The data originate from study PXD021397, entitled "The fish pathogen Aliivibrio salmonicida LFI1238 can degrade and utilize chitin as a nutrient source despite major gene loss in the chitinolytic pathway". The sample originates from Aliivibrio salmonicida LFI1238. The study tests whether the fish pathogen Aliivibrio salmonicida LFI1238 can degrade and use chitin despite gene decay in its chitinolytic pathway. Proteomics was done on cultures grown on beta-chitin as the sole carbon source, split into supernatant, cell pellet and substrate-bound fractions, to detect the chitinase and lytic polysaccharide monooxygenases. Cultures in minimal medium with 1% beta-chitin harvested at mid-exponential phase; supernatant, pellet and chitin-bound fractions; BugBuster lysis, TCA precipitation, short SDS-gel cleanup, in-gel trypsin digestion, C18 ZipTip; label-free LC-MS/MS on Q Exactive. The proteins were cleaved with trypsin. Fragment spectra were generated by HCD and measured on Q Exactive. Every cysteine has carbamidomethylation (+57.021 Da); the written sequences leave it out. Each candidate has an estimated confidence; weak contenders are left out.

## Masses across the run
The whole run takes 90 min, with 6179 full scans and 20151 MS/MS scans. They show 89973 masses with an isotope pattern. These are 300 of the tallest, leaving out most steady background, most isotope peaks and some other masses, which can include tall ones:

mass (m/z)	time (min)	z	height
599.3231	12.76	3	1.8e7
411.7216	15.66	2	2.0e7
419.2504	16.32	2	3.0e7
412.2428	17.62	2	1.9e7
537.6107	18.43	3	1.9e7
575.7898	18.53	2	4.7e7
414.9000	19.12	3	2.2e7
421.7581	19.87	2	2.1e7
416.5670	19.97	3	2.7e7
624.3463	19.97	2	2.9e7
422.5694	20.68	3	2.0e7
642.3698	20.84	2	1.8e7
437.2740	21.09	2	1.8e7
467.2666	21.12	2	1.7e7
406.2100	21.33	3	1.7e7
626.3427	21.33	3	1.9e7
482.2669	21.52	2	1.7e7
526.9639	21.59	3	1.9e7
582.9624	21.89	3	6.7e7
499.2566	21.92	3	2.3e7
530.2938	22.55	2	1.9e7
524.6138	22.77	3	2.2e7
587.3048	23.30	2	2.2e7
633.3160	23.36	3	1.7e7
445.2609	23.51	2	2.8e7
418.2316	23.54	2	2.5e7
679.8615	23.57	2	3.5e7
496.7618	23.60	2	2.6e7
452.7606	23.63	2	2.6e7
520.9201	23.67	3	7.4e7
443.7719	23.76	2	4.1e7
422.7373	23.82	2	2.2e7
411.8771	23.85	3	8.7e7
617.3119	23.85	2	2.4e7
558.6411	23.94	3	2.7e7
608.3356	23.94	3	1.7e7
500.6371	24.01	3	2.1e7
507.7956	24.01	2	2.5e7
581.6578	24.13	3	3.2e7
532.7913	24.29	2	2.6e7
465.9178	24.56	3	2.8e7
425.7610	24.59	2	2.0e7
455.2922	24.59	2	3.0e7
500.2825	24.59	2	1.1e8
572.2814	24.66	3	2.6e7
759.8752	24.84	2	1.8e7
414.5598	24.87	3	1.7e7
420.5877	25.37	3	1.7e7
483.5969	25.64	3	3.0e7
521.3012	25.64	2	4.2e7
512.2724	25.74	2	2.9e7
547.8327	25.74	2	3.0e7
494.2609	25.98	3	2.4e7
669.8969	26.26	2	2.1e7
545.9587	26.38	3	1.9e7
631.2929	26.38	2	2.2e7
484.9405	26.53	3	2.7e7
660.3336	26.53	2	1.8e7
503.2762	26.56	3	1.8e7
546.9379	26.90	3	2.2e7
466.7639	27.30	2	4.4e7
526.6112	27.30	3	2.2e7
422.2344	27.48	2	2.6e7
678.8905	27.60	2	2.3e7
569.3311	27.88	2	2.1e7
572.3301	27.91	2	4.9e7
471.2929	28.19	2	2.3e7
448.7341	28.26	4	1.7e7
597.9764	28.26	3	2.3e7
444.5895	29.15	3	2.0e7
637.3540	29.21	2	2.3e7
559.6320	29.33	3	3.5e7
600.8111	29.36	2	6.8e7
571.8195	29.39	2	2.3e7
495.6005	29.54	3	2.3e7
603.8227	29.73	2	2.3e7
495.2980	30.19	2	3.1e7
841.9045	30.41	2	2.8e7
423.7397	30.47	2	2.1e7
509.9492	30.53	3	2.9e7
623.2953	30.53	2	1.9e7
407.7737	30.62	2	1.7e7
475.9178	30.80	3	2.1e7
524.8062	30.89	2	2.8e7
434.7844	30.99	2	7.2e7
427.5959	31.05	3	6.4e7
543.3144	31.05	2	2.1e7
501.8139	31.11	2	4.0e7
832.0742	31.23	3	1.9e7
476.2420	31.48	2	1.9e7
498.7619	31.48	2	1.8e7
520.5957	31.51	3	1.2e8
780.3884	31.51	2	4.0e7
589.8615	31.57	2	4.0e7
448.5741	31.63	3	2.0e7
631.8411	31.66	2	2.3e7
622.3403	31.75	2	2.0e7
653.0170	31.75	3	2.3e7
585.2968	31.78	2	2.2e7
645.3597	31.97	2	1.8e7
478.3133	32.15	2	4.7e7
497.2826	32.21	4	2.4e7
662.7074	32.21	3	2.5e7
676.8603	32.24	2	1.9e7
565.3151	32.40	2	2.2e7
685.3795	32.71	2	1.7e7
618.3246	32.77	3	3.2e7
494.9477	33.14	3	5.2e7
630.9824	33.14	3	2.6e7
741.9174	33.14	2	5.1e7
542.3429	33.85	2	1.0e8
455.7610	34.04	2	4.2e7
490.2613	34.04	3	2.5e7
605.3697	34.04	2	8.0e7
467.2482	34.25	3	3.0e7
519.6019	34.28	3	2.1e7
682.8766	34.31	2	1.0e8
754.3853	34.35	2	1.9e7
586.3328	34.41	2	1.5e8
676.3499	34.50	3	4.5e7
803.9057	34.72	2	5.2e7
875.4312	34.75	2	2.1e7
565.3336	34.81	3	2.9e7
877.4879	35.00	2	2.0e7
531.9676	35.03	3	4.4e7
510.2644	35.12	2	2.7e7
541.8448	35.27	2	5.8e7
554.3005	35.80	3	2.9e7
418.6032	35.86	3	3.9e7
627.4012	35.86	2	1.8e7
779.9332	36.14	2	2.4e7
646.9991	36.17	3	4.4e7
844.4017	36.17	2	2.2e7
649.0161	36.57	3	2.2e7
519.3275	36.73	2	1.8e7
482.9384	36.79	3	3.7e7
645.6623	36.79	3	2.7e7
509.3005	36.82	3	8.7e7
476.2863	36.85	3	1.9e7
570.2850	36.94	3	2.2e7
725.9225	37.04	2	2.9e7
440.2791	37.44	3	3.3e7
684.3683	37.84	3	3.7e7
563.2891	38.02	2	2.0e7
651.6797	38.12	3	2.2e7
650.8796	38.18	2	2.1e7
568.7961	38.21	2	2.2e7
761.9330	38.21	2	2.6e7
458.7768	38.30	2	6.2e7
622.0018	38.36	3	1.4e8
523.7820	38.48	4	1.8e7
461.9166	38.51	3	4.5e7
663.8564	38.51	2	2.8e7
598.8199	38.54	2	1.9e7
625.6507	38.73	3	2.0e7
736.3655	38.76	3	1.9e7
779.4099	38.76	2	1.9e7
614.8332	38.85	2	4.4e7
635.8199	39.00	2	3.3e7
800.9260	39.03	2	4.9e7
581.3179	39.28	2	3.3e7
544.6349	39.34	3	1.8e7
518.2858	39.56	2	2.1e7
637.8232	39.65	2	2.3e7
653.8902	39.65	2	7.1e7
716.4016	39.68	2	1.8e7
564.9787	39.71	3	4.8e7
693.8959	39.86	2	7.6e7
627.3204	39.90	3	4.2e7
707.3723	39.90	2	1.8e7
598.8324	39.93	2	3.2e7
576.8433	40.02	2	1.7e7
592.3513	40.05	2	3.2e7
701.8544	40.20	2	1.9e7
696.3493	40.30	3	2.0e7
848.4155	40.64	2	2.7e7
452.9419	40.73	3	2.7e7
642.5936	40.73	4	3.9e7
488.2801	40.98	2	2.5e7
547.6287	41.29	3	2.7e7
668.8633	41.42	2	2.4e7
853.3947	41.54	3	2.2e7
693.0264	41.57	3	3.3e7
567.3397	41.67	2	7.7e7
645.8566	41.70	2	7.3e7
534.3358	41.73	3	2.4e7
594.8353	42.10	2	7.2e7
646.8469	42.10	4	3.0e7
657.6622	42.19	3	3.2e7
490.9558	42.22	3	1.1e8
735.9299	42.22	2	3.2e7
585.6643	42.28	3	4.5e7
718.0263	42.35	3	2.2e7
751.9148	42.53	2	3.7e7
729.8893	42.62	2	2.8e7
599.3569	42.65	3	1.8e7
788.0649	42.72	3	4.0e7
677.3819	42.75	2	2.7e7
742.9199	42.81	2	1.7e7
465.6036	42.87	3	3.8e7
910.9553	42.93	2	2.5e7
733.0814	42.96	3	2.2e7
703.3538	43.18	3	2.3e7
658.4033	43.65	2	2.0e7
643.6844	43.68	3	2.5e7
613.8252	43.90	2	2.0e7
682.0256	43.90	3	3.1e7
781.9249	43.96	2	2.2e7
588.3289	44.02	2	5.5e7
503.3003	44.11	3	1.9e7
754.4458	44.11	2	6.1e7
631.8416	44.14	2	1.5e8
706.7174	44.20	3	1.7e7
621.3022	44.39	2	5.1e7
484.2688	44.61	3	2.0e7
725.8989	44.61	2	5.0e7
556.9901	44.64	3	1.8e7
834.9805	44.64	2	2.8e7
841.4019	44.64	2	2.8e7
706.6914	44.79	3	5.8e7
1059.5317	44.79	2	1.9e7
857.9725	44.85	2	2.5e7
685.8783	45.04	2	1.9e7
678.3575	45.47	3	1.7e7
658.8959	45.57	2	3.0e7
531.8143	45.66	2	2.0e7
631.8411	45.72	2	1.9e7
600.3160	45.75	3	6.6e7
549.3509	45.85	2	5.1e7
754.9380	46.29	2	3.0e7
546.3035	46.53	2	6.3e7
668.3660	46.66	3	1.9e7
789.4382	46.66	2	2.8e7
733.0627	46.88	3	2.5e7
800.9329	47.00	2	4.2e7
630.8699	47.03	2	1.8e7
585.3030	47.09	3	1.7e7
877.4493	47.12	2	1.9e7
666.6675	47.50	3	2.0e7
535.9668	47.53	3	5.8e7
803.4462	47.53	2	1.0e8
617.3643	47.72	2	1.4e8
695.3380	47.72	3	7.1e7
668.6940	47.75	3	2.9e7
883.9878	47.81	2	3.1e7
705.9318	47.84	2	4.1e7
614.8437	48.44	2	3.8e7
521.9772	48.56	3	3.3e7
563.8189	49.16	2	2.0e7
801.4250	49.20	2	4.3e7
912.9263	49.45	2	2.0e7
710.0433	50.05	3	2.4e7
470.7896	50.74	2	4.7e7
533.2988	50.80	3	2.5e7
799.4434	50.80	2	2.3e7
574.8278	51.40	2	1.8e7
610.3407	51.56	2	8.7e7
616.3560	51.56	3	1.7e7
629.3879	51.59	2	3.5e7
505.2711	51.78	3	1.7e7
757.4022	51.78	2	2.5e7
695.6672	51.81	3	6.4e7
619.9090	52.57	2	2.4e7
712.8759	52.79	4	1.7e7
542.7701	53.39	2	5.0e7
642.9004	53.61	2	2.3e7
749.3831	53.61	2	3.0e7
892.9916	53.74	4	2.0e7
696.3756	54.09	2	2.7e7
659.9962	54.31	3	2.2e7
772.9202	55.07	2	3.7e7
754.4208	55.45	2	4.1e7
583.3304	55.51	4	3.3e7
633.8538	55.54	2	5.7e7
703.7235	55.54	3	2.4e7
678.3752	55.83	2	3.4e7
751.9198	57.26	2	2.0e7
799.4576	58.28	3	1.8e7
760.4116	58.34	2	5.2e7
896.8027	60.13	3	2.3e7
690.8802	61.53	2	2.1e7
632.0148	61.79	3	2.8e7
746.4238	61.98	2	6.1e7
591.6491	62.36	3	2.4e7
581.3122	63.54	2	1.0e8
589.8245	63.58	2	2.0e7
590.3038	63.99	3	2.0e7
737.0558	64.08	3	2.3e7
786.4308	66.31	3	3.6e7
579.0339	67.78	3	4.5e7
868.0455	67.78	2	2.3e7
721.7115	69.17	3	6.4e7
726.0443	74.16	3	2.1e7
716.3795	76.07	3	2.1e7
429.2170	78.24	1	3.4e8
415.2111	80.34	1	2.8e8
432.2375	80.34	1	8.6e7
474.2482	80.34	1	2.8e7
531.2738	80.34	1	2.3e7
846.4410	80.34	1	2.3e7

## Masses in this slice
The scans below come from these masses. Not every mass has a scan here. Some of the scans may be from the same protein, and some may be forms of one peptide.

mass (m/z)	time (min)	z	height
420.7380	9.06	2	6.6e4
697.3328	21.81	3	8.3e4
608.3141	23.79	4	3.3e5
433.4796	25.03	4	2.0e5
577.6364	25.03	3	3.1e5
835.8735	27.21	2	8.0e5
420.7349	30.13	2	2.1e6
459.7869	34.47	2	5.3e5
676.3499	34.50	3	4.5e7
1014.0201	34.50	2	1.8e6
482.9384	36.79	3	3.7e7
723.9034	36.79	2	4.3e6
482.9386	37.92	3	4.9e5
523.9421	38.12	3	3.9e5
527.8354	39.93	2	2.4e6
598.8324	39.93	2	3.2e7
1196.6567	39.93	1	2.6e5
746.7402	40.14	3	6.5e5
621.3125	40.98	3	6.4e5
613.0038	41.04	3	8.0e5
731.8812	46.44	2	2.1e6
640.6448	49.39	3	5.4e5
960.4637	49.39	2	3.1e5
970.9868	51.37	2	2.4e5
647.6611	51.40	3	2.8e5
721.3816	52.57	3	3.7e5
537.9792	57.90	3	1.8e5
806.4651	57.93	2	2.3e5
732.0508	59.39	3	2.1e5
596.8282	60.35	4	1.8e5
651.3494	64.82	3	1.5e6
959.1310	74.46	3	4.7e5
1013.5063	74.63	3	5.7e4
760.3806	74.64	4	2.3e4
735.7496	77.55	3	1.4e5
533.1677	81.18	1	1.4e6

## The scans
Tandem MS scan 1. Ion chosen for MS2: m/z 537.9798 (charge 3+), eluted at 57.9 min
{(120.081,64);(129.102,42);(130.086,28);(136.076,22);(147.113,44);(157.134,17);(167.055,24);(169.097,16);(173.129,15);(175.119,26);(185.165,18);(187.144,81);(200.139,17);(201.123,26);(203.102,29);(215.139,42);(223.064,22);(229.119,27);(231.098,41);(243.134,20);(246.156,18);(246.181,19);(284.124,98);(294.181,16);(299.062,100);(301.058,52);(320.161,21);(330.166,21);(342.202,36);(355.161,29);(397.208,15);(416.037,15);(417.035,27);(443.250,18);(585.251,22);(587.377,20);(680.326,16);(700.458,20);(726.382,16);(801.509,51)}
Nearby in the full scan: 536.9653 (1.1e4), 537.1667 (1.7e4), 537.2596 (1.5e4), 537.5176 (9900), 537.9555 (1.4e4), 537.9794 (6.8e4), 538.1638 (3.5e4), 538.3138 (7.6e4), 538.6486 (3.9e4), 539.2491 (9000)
Possible sequences:
1) TEAPADILTIDLLVK (prob. 99%)
Source protein: Acetyltransferase (VSAL_I0608, B6ENF2)
Ion assignments:
y1-H2O: 129.102
y1-NH3: 130.086
y1: 147.113
a2: 203.102
b2: 231.098
y2: 246.181
b3-H2O: 284.124
internal TID: 330.166
internal DIL: 342.202
internal APAD: 355.161
internal PADI: 397.208
internal DILT: 443.250
b6: 585.251
y5: 587.377
b7-H2O: 680.326
y6: 700.458
y7: 801.509

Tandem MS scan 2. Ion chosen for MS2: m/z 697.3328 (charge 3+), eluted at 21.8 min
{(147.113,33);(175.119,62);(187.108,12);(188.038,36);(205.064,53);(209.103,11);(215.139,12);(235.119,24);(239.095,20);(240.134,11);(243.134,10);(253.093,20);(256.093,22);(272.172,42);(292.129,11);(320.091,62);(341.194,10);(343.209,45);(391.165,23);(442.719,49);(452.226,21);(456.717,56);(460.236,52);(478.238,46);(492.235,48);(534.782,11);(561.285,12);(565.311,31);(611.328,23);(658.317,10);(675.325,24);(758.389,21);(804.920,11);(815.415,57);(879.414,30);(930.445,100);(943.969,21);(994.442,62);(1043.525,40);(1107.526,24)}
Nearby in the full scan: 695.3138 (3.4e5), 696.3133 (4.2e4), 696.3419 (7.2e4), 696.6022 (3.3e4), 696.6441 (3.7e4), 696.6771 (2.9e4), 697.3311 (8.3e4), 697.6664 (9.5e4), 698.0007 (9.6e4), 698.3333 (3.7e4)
Possible sequences: none found

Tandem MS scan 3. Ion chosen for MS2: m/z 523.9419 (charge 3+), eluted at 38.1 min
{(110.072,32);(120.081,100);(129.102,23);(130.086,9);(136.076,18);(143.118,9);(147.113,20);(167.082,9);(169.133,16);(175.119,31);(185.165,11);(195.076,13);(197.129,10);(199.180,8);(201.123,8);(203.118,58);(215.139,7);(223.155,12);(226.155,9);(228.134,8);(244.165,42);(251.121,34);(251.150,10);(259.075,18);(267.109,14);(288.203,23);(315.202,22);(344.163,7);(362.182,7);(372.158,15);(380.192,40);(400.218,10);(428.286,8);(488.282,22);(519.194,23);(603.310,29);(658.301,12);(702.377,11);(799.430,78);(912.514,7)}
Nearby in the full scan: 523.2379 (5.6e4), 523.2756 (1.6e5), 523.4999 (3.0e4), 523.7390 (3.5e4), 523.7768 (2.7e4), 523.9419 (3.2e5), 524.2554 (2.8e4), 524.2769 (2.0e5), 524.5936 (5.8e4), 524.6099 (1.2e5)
Possible sequences:
1) FMLEHIPVDAELR (prob. 99%)
Source protein: Ribosomal RNA large subunit methyltransferase G (rlmG, B6EIC1)
Ion assignments:
immonium H: 110.072
immonium F: 120.081
internal PV-CO: 169.133
y1: 175.119
internal PV: 197.129
internal HI-CO: 223.155
a2: 251.121
internal HI: 251.150
internal EH: 267.109
y2: 288.203
internal LEH-H2O: 362.182
internal LEH: 380.192
y7++: 400.218
y4: 488.282
y5: 603.310
b5: 658.301
y6: 702.377
y7: 799.430
y8: 912.514

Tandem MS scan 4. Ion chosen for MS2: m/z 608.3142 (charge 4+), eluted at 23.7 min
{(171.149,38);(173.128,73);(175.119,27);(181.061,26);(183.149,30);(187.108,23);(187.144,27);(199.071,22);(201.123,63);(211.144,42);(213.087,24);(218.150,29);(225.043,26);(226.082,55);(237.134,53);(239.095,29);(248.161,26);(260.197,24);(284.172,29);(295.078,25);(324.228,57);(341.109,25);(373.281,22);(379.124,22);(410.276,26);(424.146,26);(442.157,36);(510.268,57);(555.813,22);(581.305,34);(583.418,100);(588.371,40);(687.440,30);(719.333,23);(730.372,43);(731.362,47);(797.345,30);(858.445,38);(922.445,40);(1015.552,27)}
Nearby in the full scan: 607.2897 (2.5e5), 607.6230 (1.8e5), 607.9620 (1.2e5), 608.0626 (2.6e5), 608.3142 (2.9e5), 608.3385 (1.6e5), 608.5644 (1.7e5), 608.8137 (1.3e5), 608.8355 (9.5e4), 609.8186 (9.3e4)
Possible sequences:
1) ENDTVENKAEHVEDVHPLLIK as its M+1 isotope (prob. 60%)
Source protein: Octanoyltransferase (lipB, B6EIF4), if the peptide is right
Ion assignments:
y3++: 187.144
b2-H2O: 226.082
y2: 260.197
internal PLL: 324.228
b3-H2O: 341.109
y3: 373.281
y7++: 410.276
b4-H2O: 442.157
y5: 583.418

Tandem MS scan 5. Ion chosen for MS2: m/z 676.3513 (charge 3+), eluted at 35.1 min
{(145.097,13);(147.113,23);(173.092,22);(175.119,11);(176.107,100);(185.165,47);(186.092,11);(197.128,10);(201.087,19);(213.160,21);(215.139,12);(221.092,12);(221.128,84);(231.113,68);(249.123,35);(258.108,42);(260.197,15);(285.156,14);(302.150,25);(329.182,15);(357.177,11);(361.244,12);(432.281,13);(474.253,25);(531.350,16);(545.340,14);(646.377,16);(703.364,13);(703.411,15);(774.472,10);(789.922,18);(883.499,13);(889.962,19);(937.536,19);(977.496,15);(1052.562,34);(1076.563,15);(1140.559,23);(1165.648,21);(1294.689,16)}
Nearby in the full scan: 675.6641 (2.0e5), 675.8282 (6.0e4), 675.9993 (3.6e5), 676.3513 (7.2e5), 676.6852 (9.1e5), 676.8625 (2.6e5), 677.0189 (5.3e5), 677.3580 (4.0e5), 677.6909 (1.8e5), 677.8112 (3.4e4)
Possible sequences:
1) FTAEGVQEIDYKDVATLK (prob. 99%)
Source protein: Small ribosomal subunit protein bS18 (rpsR, B6EMP4)
Ion assignments:
internal TA-CO: 145.097
y1: 147.113
internal TA: 173.092
internal TL-H2O: 197.128
internal AE: 201.087
internal TL: 215.139
a2: 221.128
b2-H2O: 231.113
b2: 249.123
internal QE: 258.108
y2: 260.197
internal GVQ: 285.156
b3-H2O: 302.150
internal VQE: 357.177
y3: 361.244
y4: 432.281
y5: 531.350
y6: 646.377
y12-NH3++: 703.364
y7: 774.472
y14++: 789.922
y16++: 889.962
y8: 937.536
y9: 1052.562
y10: 1165.648
y11: 1294.689

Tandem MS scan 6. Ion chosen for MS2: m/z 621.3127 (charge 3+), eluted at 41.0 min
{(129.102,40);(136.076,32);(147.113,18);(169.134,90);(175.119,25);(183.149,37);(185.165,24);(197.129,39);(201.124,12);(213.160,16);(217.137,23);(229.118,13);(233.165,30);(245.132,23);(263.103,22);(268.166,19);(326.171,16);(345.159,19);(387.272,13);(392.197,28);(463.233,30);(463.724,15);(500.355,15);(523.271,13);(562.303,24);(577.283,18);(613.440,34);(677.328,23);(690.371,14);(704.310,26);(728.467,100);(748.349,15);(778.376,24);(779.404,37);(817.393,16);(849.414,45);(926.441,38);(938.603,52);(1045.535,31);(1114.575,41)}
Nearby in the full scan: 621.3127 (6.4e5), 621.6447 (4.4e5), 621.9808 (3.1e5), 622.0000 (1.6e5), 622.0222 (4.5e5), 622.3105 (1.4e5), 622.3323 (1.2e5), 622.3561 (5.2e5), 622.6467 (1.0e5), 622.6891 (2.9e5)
Possible sequences: not identified
Some peaks fit a peptide that may have been co-isolated: LVVHSENM[Oxidation]PIDLLLVR, 3+, precursor 622.02. Ions: y1 175.119, b2 213.160, y3 387.272, y4 500.355, y5 613.440, y6 728.467, b7 779.404, b8 926.441, y8 938.603

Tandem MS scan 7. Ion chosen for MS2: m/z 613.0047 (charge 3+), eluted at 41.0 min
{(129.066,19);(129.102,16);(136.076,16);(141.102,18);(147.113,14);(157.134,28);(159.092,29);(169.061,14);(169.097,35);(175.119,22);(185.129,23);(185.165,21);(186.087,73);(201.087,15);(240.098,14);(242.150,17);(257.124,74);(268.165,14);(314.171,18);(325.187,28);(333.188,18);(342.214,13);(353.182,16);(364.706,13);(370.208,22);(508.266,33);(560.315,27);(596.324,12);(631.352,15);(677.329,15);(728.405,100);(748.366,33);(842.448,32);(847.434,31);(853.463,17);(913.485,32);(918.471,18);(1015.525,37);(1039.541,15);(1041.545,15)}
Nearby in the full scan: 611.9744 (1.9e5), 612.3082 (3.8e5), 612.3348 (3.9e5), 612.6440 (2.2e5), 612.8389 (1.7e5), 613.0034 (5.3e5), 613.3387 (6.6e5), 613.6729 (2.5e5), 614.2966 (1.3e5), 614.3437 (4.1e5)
Possible sequences:
1) ANAIIAELQANPANIASR (prob. 99%)
Source protein: Transketolase (tktA, B6ERE1)
Ion assignments:
internal PA-CO: 141.102
internal AI-CO: 157.134
b2-NH3: 169.061
internal PA: 169.097
y1: 175.119
internal AI: 185.129
b2: 186.087
internal AE: 201.087
b3-NH3: 240.098
internal LQ: 242.150
b3: 257.124
internal IAE: 314.171
y3: 333.188
a4: 342.214
b4-NH3: 353.182
y7++: 364.706
b4: 370.208
y5: 560.315
y6: 631.352
y7: 728.405
y8: 842.448
y9: 913.485
y10: 1041.545

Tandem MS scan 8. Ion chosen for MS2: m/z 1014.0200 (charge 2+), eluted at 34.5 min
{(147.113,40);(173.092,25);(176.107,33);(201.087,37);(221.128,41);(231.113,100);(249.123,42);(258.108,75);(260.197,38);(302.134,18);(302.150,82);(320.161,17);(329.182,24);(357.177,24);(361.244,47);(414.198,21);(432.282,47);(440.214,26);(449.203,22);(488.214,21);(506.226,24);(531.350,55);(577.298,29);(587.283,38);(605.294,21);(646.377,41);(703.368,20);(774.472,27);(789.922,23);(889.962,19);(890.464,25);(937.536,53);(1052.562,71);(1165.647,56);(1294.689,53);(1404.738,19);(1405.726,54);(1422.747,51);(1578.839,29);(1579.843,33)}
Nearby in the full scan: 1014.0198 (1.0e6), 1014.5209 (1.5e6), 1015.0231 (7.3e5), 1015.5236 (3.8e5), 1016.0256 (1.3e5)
Same neutral mass as scan 5, at another charge. The peaks in common include that scan's y6, y7, y8, y9, y10, y11, y14++ and y16++.
Possible sequences:
1) FTAEGVQEIDYKDVATLK (prob. 99%)
Source protein: Small ribosomal subunit protein bS18 (rpsR, B6EMP4)
Ion assignments:
y1: 147.113
internal TA: 173.092
internal AE: 201.087
a2: 221.128
b2-H2O: 231.113
b2: 249.123
internal QE: 258.108
y2: 260.197
internal TAE: 302.134
b3-H2O: 302.150
b3: 320.161
internal VQE: 357.177
y3: 361.244
internal EGVQ: 414.198
y4: 432.282
b4: 449.203
b5-H2O: 488.214
b5: 506.226
y5: 531.350
a6: 577.298
b6-H2O: 587.283
b6: 605.294
y6: 646.377
y12-NH3++: 703.368
y7: 774.472
y14++: 789.922
y16++: 889.962
y16++ isotope: 890.464
y8: 937.536
y9: 1052.562
y10: 1165.647
y11: 1294.689
y12-H2O: 1404.738
y12-NH3: 1405.726
y12: 1422.747
y14: 1578.839
y14 isotope: 1579.843

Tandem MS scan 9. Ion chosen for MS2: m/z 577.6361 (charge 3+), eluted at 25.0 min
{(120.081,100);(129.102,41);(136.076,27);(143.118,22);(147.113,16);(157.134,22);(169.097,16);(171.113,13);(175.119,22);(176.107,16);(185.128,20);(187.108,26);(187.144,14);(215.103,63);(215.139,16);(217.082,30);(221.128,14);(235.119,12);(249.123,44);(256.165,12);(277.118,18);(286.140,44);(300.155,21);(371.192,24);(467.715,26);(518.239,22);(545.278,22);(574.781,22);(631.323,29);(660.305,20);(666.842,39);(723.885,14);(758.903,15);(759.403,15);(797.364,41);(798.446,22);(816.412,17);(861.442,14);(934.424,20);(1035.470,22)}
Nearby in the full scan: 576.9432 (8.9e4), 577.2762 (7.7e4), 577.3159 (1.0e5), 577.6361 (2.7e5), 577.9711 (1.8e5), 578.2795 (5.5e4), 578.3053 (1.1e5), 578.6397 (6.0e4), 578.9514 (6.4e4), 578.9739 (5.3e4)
Possible sequences:
1) VDALAIITHHDNAQGR (prob. 99%)
Source protein: Elongation factor 4 (lepA, B6EKN1)
Ion assignments:
internal AL-CO: 157.134
y1: 175.119
internal AL: 185.128
a2: 187.108
internal IT-CO: 187.144
b2: 215.103
internal IT: 215.139
internal ALA: 256.165
b3: 286.140
internal DAL: 300.155
internal DALA: 371.192
y8++: 467.715
y9++: 518.239
y5: 545.278
y10++: 574.781
y11++: 631.323
y6: 660.305
y12++: 666.842
y14++: 758.903
y14++ isotope: 759.403
y7: 797.364
y15++: 816.412
y8: 934.424
y9: 1035.470

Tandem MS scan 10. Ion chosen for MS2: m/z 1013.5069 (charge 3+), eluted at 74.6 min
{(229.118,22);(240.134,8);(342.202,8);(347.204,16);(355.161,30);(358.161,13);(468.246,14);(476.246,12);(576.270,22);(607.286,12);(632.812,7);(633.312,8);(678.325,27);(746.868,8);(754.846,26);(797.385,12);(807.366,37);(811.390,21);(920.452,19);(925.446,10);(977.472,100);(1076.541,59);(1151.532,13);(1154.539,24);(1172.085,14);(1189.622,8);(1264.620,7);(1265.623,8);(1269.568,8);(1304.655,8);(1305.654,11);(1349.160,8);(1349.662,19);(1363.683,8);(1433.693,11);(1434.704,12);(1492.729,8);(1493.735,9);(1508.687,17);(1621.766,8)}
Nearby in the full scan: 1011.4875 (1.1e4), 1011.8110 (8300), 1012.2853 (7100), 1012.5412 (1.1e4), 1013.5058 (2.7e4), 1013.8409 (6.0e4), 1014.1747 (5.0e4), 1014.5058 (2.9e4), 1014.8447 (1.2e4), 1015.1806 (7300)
Possible sequences:
1) IDLPAADPDRVAEEIEDIVGIEAMEATR (prob. 99%)
Source protein: Elongation factor 4 (lepA, B6EKN1)
Ion assignments:
b2: 229.118
internal PAA: 240.134
b3: 342.202
y3: 347.204
internal PAAD: 355.161
internal IED: 358.161
y4: 476.246
y5: 607.286
y6: 678.325
b14++: 746.868
y7: 807.366
y8: 920.452
b17++: 925.446
y9: 977.472
y10: 1076.541
y21++: 1172.085
y11: 1189.622
y12: 1304.655
y12 isotope: 1305.654
y25++: 1349.160
y25++ isotope: 1349.662
b13: 1363.683
y13: 1433.693
y13 isotope: 1434.704
b14: 1492.729
b14 isotope: 1493.735

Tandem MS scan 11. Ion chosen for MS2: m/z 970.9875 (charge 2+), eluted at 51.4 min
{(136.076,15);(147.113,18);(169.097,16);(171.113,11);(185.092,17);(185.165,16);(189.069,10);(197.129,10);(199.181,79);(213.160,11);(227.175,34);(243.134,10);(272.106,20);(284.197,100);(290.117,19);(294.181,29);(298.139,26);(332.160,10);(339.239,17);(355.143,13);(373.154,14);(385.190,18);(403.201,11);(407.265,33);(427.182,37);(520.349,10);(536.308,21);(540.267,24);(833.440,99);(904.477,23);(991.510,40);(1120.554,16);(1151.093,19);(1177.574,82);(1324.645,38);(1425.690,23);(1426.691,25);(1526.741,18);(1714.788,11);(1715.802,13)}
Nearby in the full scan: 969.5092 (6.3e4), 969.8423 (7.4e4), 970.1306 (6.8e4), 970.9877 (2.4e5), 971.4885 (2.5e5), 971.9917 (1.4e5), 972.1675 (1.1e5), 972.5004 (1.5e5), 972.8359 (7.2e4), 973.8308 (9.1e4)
Possible sequences:
1) IIGMTTFGESAPAEELFK (prob. 99%)
Source protein: Transketolase (tktA, B6ERE1)
Ion assignments:
y1: 147.113
internal AP: 169.097
internal IG: 171.113
internal GM: 189.069
a2: 199.181
b2: 227.175
internal EL: 243.134
internal GMT-H2O: 272.106
b3: 284.197
internal GMT: 290.117
y2: 294.181
internal PAE: 298.139
internal IGMT: 403.201
y3: 407.265
internal PAEE: 427.182
y4: 536.308
internal PAEEL: 540.267
y7: 833.440
y8: 904.477
y9: 991.510
y10: 1120.554
y11: 1177.574
y12: 1324.645
y13: 1425.690
y13 isotope: 1426.691
y14: 1526.741
y16: 1714.788
y16 isotope: 1715.802

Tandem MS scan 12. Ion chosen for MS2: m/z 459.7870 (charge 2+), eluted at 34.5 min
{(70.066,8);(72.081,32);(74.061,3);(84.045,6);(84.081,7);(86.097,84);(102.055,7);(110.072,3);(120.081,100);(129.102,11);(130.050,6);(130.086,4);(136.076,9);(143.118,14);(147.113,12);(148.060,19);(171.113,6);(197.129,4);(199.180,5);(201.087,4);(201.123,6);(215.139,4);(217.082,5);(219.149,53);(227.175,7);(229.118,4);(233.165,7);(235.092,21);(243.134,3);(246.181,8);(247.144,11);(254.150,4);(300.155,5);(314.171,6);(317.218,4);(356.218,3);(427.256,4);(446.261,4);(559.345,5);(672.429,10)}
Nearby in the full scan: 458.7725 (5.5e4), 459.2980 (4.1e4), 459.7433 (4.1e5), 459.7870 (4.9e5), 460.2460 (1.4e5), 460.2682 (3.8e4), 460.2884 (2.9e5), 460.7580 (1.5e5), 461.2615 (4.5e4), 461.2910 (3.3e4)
Possible sequences:
1) FVILEAVK (prob. 99%)
Source protein: Ribosomal RNA large subunit methyltransferase G (rlmG, B6EIC1)
Ion assignments:
immonium V: 72.081
immonium E-H2O: 84.045
immonium K-NH3: 84.081
immonium L/I: 86.097
immonium E: 102.055
immonium F: 120.081
y1-H2O: 129.102
y1-NH3: 130.086
internal AV-CO: 143.118
y1: 147.113
internal AV: 171.113
internal IL-CO: 199.180
internal EA: 201.087
internal LE-CO: 215.139
a2: 219.149
internal IL: 227.175
internal LE: 243.134
y2: 246.181
b2: 247.144
internal EAV: 300.155
internal LEA: 314.171
y3: 317.218
internal ILE: 356.218
internal ILEA: 427.256
y4: 446.261
y5: 559.345
y6: 672.429

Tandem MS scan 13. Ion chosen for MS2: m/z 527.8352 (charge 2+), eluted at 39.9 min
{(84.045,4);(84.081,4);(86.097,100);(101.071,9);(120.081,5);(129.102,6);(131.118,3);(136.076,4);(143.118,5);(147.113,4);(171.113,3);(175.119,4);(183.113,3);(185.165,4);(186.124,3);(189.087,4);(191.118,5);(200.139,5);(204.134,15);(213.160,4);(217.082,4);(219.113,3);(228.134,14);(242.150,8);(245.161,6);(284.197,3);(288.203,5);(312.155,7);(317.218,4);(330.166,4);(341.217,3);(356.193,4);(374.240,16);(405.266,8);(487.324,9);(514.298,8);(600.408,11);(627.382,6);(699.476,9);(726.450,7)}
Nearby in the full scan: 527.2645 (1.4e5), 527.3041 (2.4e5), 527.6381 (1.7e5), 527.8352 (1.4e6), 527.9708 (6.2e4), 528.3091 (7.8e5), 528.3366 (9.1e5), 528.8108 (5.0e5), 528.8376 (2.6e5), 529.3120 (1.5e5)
Possible sequences:
1) GGLQVIIGLGK (prob. 99%)
Source protein: PTS system permease for N-acetylglucosamine and glucose (nagE, B6ERZ1)
Ion assignments:
immonium Q-NH3: 84.045
immonium K-NH3: 84.081
immonium L/I: 86.097
immonium Q: 101.071
y1-H2O: 129.102
internal GL-CO: 143.118
y1: 147.113
internal GL: 171.113
internal VI-CO: 185.165
y2-H2O: 186.124
a3: 200.139
y2: 204.134
internal VI: 213.160
b3: 228.134
internal LQ: 242.150
internal IIG: 284.197
y3: 317.218
internal LQV: 341.217
b4: 356.193
y4: 374.240
y5: 487.324
y6: 600.408
y7: 699.476
Likely co-fragmented peptide: DTIVLPEIR, 2+, precursor 528.31. Ions: y1 175.119, b2 217.082, y2 288.203, b3 330.166, y4 514.298, y5 627.382, y6 726.450

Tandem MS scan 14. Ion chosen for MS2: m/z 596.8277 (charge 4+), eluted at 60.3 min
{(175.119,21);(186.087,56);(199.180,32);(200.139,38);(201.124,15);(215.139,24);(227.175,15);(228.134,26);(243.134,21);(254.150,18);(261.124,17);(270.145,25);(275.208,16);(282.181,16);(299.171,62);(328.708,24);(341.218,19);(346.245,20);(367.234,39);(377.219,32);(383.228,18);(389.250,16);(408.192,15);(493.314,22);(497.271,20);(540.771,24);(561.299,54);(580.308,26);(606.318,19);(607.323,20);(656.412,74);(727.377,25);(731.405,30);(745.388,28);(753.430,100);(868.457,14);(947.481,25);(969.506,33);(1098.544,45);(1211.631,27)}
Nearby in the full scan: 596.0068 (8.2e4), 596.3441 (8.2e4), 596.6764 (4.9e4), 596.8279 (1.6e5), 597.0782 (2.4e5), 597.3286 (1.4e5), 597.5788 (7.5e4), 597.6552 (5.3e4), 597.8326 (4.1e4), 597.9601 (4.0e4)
Possible sequences: no reliable match

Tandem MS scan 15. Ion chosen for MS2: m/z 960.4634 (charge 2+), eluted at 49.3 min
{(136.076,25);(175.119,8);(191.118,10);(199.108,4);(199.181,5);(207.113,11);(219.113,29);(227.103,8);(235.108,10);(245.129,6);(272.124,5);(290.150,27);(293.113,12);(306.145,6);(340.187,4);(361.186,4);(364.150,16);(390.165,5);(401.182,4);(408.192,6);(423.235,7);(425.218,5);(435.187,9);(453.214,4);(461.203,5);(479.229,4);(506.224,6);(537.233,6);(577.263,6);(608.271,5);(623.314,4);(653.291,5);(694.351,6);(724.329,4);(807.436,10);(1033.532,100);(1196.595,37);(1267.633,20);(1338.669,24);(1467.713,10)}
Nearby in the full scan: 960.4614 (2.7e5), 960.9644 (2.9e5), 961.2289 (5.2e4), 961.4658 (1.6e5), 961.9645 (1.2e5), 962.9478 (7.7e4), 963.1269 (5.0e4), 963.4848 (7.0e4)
Possible sequences:
1) FAAYEAAYPELAAEFTR (prob. 99%)
Source protein: Transketolase (tktA, B6ERE1)
Ion assignments:
immonium Y: 136.076
y1: 175.119
a2: 191.118
internal PE-CO: 199.108
internal AY-CO: 207.113
b2: 219.113
internal PE: 227.103
internal AY: 235.108
internal EAA: 272.124
b3: 290.150
internal YE: 293.113
internal AAY: 306.145
internal PEL: 340.187
internal AYE: 364.150
internal YPE: 390.165
y3: 423.235
a4: 425.218
internal AAYE: 435.187
b4: 453.214
internal AYPE: 461.203
y5: 623.314
b6: 653.291
y6: 694.351
b7: 724.329
y7: 807.436
y9: 1033.532
y10: 1196.595
y11: 1267.633
y12: 1338.669
y13: 1467.713

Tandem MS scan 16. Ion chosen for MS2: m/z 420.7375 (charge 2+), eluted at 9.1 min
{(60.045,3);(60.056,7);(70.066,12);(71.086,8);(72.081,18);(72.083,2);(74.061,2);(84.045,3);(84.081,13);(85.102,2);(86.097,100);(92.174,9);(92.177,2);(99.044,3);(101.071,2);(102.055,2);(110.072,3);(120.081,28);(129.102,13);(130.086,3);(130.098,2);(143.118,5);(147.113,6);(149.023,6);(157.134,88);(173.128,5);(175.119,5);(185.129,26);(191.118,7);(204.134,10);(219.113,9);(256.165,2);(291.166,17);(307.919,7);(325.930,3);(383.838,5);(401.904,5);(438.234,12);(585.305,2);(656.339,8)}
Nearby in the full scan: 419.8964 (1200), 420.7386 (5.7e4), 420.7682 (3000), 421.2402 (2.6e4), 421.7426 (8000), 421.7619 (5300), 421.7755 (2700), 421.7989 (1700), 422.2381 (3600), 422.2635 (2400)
Possible sequences:
1) ALAFFSGK (prob. 90%)
Source protein: PTS system permease for N-acetylglucosamine and glucose (nagE, B6ERZ1)
Ion assignments:
immonium S: 60.045
immonium K-NH3: 84.081
immonium L/I: 86.097
immonium F: 120.081
y1-H2O: 129.102
y1-NH3: 130.086
y1: 147.113
a2: 157.134
b2: 185.129
internal AF-CO: 191.118
y2: 204.134
internal AF: 219.113
b3: 256.165
y3: 291.166
y4: 438.234
y5: 585.305
y6: 656.339

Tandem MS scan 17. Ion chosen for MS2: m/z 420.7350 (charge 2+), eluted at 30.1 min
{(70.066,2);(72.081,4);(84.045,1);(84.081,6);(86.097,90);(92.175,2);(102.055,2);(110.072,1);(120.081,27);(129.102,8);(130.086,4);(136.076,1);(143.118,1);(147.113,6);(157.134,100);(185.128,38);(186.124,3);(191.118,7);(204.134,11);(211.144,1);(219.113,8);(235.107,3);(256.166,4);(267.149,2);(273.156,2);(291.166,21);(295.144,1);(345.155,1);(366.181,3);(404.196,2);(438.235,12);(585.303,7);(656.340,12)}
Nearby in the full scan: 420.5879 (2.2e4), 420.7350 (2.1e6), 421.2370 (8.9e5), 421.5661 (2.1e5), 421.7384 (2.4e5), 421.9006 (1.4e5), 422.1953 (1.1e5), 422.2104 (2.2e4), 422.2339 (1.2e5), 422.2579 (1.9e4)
The same precursor as scan 16, but 21 min later. The peaks in common include scan 16's b2, b3, y1, y2, y3, y4, y5 and y6.
Possible sequences:
1) ALAFFSGK (prob. 99%)
Source protein: PTS system permease for N-acetylglucosamine and glucose (nagE, B6ERZ1)
Ion assignments:
immonium K-NH3: 84.081
immonium L/I: 86.097
immonium F: 120.081
y1-H2O: 129.102
y1-NH3: 130.086
y1: 147.113
a2: 157.134
b2: 185.128
y2-H2O: 186.124
internal AF-CO: 191.118
y2: 204.134
internal AF: 219.113
internal FS: 235.107
b3: 256.166
internal FF-CO: 267.149
y3-H2O: 273.156
y3: 291.166
internal FF: 295.144
internal AFF: 366.181
y4: 438.235
y5: 585.303
y6: 656.340

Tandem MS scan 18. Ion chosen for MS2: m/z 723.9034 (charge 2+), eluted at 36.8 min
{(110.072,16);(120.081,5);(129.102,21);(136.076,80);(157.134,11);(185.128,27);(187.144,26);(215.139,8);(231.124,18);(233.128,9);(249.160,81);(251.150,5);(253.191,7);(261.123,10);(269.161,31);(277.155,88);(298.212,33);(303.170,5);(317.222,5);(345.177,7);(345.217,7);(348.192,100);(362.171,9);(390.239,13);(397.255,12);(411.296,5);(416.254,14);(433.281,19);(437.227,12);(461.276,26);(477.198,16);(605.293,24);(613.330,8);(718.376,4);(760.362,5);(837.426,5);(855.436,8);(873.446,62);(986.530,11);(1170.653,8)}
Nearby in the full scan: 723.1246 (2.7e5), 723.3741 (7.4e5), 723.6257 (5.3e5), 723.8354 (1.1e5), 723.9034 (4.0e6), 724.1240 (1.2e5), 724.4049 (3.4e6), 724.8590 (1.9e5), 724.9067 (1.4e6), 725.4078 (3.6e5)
Possible sequences:
1) YLALLPYTDKHL (prob. 99%)
Source protein: Small ribosomal subunit protein bS18 (rpsR, B6EMP4)
Ion assignments:
immonium H: 110.072
immonium Y: 136.076
internal LA-CO: 157.134
internal LA: 185.128
internal PY-CO: 233.128
a2: 249.160
y2-H2O: 251.150
internal PY: 261.123
y2: 269.161
b2: 277.155
internal LAL: 298.212
internal TDK: 345.177
b3: 348.192
internal PYT: 362.171
y3: 397.255
internal LALL: 411.296
a4: 433.281
y7++: 437.227
b4: 461.276
internal PYTD: 477.198
internal PYTDK: 605.293
y5: 613.330
y7-H2O: 855.436
y7: 873.446
y8: 986.530
y10: 1170.653

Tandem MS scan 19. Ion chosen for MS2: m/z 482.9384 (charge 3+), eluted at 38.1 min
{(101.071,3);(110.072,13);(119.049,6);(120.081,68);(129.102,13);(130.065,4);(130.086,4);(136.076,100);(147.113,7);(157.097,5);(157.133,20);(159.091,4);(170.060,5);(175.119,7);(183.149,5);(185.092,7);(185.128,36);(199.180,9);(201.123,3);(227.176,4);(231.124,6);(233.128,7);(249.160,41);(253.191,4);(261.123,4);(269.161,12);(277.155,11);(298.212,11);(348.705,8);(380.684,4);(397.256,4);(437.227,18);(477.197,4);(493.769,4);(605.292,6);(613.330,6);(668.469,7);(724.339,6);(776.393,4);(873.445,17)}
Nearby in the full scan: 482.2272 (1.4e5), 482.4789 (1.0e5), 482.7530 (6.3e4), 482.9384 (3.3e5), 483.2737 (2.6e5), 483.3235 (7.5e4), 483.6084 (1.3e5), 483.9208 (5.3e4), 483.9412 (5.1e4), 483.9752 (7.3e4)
Same neutral mass as scan 18, at another charge. The peaks in common include that scan's b2, y2, y3, y5, y7 and y7++.
Possible sequences:
1) YLALLPYTDKHL (prob. 99%)
Source protein: Small ribosomal subunit protein bS18 (rpsR, B6EMP4)
Ion assignments:
immonium H: 110.072
immonium Y: 136.076
internal LA-CO: 157.133
internal LA: 185.128
internal LL-CO: 199.180
internal LL: 227.176
internal PY-CO: 233.128
a2: 249.160
internal PY: 261.123
y2: 269.161
b2: 277.155
internal LAL: 298.212
y3: 397.256
y7++: 437.227
internal PYTD: 477.197
y8++: 493.769
internal PYTDK: 605.292
y5: 613.330
y6: 776.393
y7: 873.445

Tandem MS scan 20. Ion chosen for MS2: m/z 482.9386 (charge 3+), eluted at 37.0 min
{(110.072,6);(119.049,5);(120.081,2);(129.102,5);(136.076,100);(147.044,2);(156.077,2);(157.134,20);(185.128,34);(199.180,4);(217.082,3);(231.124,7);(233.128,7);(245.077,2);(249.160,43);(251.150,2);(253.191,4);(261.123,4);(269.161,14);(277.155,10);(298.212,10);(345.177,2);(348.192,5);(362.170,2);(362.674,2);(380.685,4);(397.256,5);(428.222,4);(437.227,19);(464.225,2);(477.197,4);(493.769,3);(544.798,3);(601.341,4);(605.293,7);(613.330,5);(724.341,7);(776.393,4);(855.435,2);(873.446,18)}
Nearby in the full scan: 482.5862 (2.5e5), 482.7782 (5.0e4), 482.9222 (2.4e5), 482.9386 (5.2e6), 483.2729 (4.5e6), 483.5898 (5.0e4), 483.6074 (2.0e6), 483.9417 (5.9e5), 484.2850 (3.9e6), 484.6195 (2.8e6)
The same precursor as scan 19. The peaks in common include scan 19's b2, y2, y3, y5, y6, y7, y7++ and y8++.
Possible sequences:
1) YLALLPYTDKHL (prob. 99%)
Source protein: Small ribosomal subunit protein bS18 (rpsR, B6EMP4)
Ion assignments:
immonium H: 110.072
immonium Y: 136.076
internal LA-CO: 157.134
internal LA: 185.128
internal TD: 217.082
internal PY-CO: 233.128
a2: 249.160
y2-H2O: 251.150
internal PY: 261.123
y2: 269.161
b2: 277.155
internal LAL: 298.212
internal TDK: 345.177
b3: 348.192
internal PYT: 362.170
y3: 397.256
y7-H2O++: 428.222
y7++: 437.227
internal PYTD: 477.197
y8++: 493.769
internal PYTDK: 605.293
y5: 613.330
y6: 776.393
y7-H2O: 855.435
y7: 873.446

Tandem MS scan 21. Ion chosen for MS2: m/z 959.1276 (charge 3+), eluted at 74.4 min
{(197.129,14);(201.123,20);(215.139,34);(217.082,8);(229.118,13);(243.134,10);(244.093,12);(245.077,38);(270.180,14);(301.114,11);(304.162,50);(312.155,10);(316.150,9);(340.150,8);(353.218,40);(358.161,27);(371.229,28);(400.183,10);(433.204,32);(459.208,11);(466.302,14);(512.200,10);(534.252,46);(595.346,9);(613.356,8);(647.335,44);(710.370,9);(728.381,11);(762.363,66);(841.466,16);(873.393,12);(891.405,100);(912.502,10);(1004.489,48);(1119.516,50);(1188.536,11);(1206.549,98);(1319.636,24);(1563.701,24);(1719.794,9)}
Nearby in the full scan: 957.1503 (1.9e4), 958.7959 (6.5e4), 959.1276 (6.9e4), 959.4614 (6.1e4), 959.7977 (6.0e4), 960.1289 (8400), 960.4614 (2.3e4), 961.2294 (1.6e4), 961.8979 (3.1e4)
Possible sequences: unassigned
Some peaks fit a peptide that may have been co-isolated: GVITLEDLADQGVDELSDIEDLTEER, 3+, precursor 958.80. Ions: b3 270.180, y2 304.162, b4 371.229, y3 433.204, y4 534.252, b6 613.356, y5 647.335, b7 728.381, y6 762.363, b8 841.466, y7 891.405, b9 912.502, y8 1004.489, y9 1119.516, y10 1206.549, y11 1319.636, y13 1563.701, y15 1719.794

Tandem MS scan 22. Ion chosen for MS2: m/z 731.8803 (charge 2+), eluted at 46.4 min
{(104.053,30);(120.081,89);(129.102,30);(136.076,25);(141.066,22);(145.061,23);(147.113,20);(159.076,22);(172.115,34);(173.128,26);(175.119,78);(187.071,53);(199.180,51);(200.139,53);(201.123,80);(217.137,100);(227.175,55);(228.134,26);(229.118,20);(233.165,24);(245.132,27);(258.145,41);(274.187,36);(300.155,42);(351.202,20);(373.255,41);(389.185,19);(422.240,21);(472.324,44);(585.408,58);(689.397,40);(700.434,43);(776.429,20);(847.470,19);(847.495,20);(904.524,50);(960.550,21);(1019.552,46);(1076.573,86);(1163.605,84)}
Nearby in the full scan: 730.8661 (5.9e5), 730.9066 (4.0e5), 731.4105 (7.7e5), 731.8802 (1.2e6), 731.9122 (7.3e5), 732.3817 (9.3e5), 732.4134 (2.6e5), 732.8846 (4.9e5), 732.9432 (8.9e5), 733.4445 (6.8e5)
Possible sequences: unidentified
Some peaks fit a peptide that may have been co-isolated: MISGILASPGIAFGK, 2+, precursor 731.41. Ions: y1 147.113, b2 245.132, y3 351.202, b4 389.185, y4 422.240, y7 689.397, y8 776.429, y9 847.470, y10 960.550

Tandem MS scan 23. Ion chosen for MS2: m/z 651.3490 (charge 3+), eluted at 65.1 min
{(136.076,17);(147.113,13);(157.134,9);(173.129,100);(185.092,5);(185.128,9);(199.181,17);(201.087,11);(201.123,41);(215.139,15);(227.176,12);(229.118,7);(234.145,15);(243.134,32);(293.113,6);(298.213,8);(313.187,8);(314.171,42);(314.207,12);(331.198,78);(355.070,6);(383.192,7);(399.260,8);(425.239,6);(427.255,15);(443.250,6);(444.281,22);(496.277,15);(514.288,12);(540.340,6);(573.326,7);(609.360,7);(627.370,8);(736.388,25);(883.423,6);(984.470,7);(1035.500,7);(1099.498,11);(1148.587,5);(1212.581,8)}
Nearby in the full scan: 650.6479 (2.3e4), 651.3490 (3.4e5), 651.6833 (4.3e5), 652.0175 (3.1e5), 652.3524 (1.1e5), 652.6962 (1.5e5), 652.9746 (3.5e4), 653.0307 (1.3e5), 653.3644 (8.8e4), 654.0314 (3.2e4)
Possible sequences: unidentified

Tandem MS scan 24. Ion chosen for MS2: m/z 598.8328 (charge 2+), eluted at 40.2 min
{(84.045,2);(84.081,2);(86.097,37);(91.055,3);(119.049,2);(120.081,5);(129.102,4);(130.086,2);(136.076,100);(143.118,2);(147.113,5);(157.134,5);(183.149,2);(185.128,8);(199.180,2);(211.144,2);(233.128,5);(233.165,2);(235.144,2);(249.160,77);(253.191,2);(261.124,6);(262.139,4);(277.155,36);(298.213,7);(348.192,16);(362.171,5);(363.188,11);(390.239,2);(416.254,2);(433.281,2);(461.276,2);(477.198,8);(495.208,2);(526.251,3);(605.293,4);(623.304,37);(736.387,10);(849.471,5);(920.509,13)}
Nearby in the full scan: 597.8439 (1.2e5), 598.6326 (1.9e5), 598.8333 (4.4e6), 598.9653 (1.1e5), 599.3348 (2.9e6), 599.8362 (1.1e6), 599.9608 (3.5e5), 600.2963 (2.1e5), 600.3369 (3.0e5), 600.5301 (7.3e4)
Against scan 18, the neutral mass is about 250.14 Da lighter. Shared peaks include that scan's b2, b3 and b4. Shifted by that mass: that scan's y3 to 147.113 (y1 here), y5 to 363.188 (y3 here), y7 to 623.304 (y5 here), y8 to 736.387 (y6 here), y10 to 920.509 (y8 here).
Possible sequences:
1) YLALLPYTDK (prob. 99%)
Source protein: Small ribosomal subunit protein bS18 (rpsR, B6EMP4)
Ion assignments:
immonium K-NH3: 84.081
immonium L/I: 86.097
y1-H2O: 129.102
y1-NH3: 130.086
immonium Y: 136.076
y1: 147.113
internal LA-CO: 157.134
internal LP-CO: 183.149
internal LA: 185.128
internal LP: 211.144
internal PY-CO: 233.128
a2: 249.160
internal PY: 261.124
y2: 262.139
b2: 277.155
internal LAL: 298.213
b3: 348.192
internal PYT: 362.171
y3: 363.188
a4: 433.281
b4: 461.276
internal PYTD: 477.198
y4: 526.251
y5-H2O: 605.293
y5: 623.304
y6: 736.387
y7: 849.471
y8: 920.509

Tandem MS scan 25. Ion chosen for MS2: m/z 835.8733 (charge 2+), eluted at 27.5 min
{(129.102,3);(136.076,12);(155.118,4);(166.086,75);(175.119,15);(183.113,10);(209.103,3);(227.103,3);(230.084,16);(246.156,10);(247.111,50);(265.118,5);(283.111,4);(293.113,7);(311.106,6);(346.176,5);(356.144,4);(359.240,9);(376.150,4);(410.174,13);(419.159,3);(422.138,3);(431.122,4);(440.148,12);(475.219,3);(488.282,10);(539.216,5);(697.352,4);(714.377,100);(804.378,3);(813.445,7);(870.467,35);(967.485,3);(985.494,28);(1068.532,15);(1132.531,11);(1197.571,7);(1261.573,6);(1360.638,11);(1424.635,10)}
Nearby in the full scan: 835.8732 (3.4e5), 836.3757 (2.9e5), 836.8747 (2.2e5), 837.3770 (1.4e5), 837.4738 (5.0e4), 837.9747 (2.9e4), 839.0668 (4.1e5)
Possible sequences: unassigned

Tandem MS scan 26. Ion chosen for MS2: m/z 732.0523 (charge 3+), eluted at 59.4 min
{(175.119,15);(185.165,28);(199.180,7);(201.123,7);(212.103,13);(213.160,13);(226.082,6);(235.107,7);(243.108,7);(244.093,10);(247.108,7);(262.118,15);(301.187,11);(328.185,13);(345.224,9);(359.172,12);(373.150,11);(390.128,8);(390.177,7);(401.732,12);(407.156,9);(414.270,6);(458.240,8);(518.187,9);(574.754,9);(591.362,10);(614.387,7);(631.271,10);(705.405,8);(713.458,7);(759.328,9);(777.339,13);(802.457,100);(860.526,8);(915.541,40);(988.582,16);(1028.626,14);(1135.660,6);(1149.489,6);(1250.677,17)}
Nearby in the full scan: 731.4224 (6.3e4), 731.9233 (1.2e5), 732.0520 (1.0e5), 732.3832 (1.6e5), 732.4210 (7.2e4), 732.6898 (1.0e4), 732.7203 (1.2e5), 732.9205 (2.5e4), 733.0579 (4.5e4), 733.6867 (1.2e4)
Possible sequences:
1) QYDQLEFNQILPNFVVAR (prob. 98%)
Source protein: Lipoprotein (VSAL_I2845, B6ENB1)
Ion assignments:
y1: 175.119
internal PN: 212.103
internal NQ: 243.108
internal DQ: 244.093
internal FN: 262.118
y3: 345.224
internal PNF: 359.172
b3-NH3: 390.128
internal FNQ: 390.177
y7++: 401.732
b3: 407.156
internal PNFV: 458.240
b4-NH3: 518.187
y5: 591.362
b5-NH3: 631.271
y6: 705.405
b6-H2O: 759.328
b6: 777.339
y7: 802.457
y8: 915.541
y9: 1028.626
b9-NH3: 1149.489
Likely co-fragmented peptide: IVDFGAFVTVLGPK, 2+, precursor 731.92. Ions: b2 213.160, y3 301.187, b3 328.185, y4 414.270, y6 614.387, y7 713.458, y8 860.526, y10 988.582, y12 1250.677

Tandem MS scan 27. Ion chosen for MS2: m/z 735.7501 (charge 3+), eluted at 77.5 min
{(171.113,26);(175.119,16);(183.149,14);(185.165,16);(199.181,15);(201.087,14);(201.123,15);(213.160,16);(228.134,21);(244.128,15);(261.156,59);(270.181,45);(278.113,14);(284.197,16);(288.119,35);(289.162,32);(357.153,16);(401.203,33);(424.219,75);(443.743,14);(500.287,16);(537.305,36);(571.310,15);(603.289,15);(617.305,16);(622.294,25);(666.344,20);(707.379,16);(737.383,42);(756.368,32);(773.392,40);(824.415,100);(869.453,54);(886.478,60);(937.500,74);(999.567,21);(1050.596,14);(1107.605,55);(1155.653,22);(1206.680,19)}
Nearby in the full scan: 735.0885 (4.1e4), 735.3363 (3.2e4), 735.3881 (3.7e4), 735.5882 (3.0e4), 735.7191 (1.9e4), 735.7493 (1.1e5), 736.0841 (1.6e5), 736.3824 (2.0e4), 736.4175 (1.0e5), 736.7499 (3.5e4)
Possible sequences:
1) INNQFVGIIVGIISAEIYNK (prob. 99%)
Source protein: PTS system permease for N-acetylglucosamine and glucose (nagE, B6ERZ1)
Ion assignments:
internal GI: 171.113
internal IV-CO: 185.165
internal AE: 201.087
internal IS: 201.123
internal IV: 213.160
b2: 228.134
y2-NH3: 244.128
y2: 261.156
internal VGI: 270.181
internal YN: 278.113
internal GII: 284.197
internal SAE: 288.119
internal NNQ: 357.153
internal ISAE: 401.203
y3: 424.219
y4: 537.305
b5: 617.305
y5: 666.344
y6: 737.383
b7-NH3: 756.368
b7: 773.392
y7: 824.415
b8-NH3: 869.453
b8: 886.478
y8: 937.500
b9: 999.567
y10: 1107.605
b11: 1155.653
y11: 1206.680

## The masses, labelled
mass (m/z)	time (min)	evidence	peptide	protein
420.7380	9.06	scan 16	ALAFFSGK	nagE
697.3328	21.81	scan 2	unlabelled	-
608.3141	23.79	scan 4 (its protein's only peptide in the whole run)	ENDTVENKAEHVEDVHPLLIK as its M+1 isotope (uncertain)	lipB, if the peptide is right (rests on one peptide)
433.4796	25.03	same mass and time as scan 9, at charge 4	VDALAIITHHDNAQGR	lepA
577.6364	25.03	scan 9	VDALAIITHHDNAQGR	lepA
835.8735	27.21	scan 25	unlabelled	-
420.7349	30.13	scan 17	ALAFFSGK	nagE
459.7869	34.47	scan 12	FVILEAVK	rlmG
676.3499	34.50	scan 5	FTAEGVQEIDYKDVATLK	rpsR
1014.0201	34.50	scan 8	FTAEGVQEIDYKDVATLK	rpsR
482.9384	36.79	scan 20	YLALLPYTDKHL	rpsR
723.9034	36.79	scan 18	YLALLPYTDKHL	rpsR
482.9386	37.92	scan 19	YLALLPYTDKHL	rpsR
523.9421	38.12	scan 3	FMLEHIPVDAELR	rlmG
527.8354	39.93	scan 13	GGLQVIIGLGK	nagE
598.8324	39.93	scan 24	YLALLPYTDK	rpsR
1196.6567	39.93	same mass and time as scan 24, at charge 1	YLALLPYTDK	rpsR
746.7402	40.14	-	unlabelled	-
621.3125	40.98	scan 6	unlabelled	-
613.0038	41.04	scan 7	ANAIIAELQANPANIASR	tktA
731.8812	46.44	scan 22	unlabelled	-
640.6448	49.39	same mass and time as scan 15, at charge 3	FAAYEAAYPELAAEFTR	tktA
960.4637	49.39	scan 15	FAAYEAAYPELAAEFTR	tktA
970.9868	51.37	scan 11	IIGMTTFGESAPAEELFK	tktA
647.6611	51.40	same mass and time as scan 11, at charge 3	IIGMTTFGESAPAEELFK	tktA
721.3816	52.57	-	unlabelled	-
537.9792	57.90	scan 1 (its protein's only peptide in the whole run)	TEAPADILTIDLLVK	Acetyltransferase (B6ENF2) (rests on one peptide)
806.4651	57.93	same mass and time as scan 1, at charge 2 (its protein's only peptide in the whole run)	TEAPADILTIDLLVK	Acetyltransferase (B6ENF2) (rests on one peptide)
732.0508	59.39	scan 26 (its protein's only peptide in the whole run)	QYDQLEFNQILPNFVVAR	Lipoprotein (B6ENB1) (rests on one peptide)
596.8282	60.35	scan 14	unlabelled	-
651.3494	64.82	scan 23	unlabelled	-
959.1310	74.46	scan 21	unlabelled	-
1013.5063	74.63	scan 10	IDLPAADPDRVAEEIEDIVGIEAMEATR	lepA
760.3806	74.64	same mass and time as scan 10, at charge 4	IDLPAADPDRVAEEIEDIVGIEAMEATR	lepA
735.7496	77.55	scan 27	INNQFVGIIVGIISAEIYNK	nagE
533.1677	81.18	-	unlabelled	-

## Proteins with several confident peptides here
- Scans 3 and 12: 2 peptides of Ribosomal RNA large subunit methyltransferase G (rlmG, B6EIC1). These scans cover residues 221-233 and 370-377 of its 382 residues.
- Scans 5, 8, 18, 19, 20 and 24: 3 peptides of Small ribosomal subunit protein bS18 (rpsR, B6EMP4). These scans cover residues 13-30 and 64-75 of its 75 residues.
- Scans 7, 11 and 15: 3 peptides of Transketolase (tktA, B6ERE1). These scans cover residues 309-325, 339-356 and 628-645 of its 663 residues.
- Scans 9 and 10: 2 peptides of Elongation factor 4 (lepA, B6EKN1). These scans cover residues 133-160 and 492-507 of its 597 residues.
- Scans 13, 16, 17 and 27: 3 peptides of PTS system permease for N-acetylglucosamine and glucose (nagE, B6ERZ1). These scans cover residues 118-137, 146-153 and 462-472 of its 486 residues.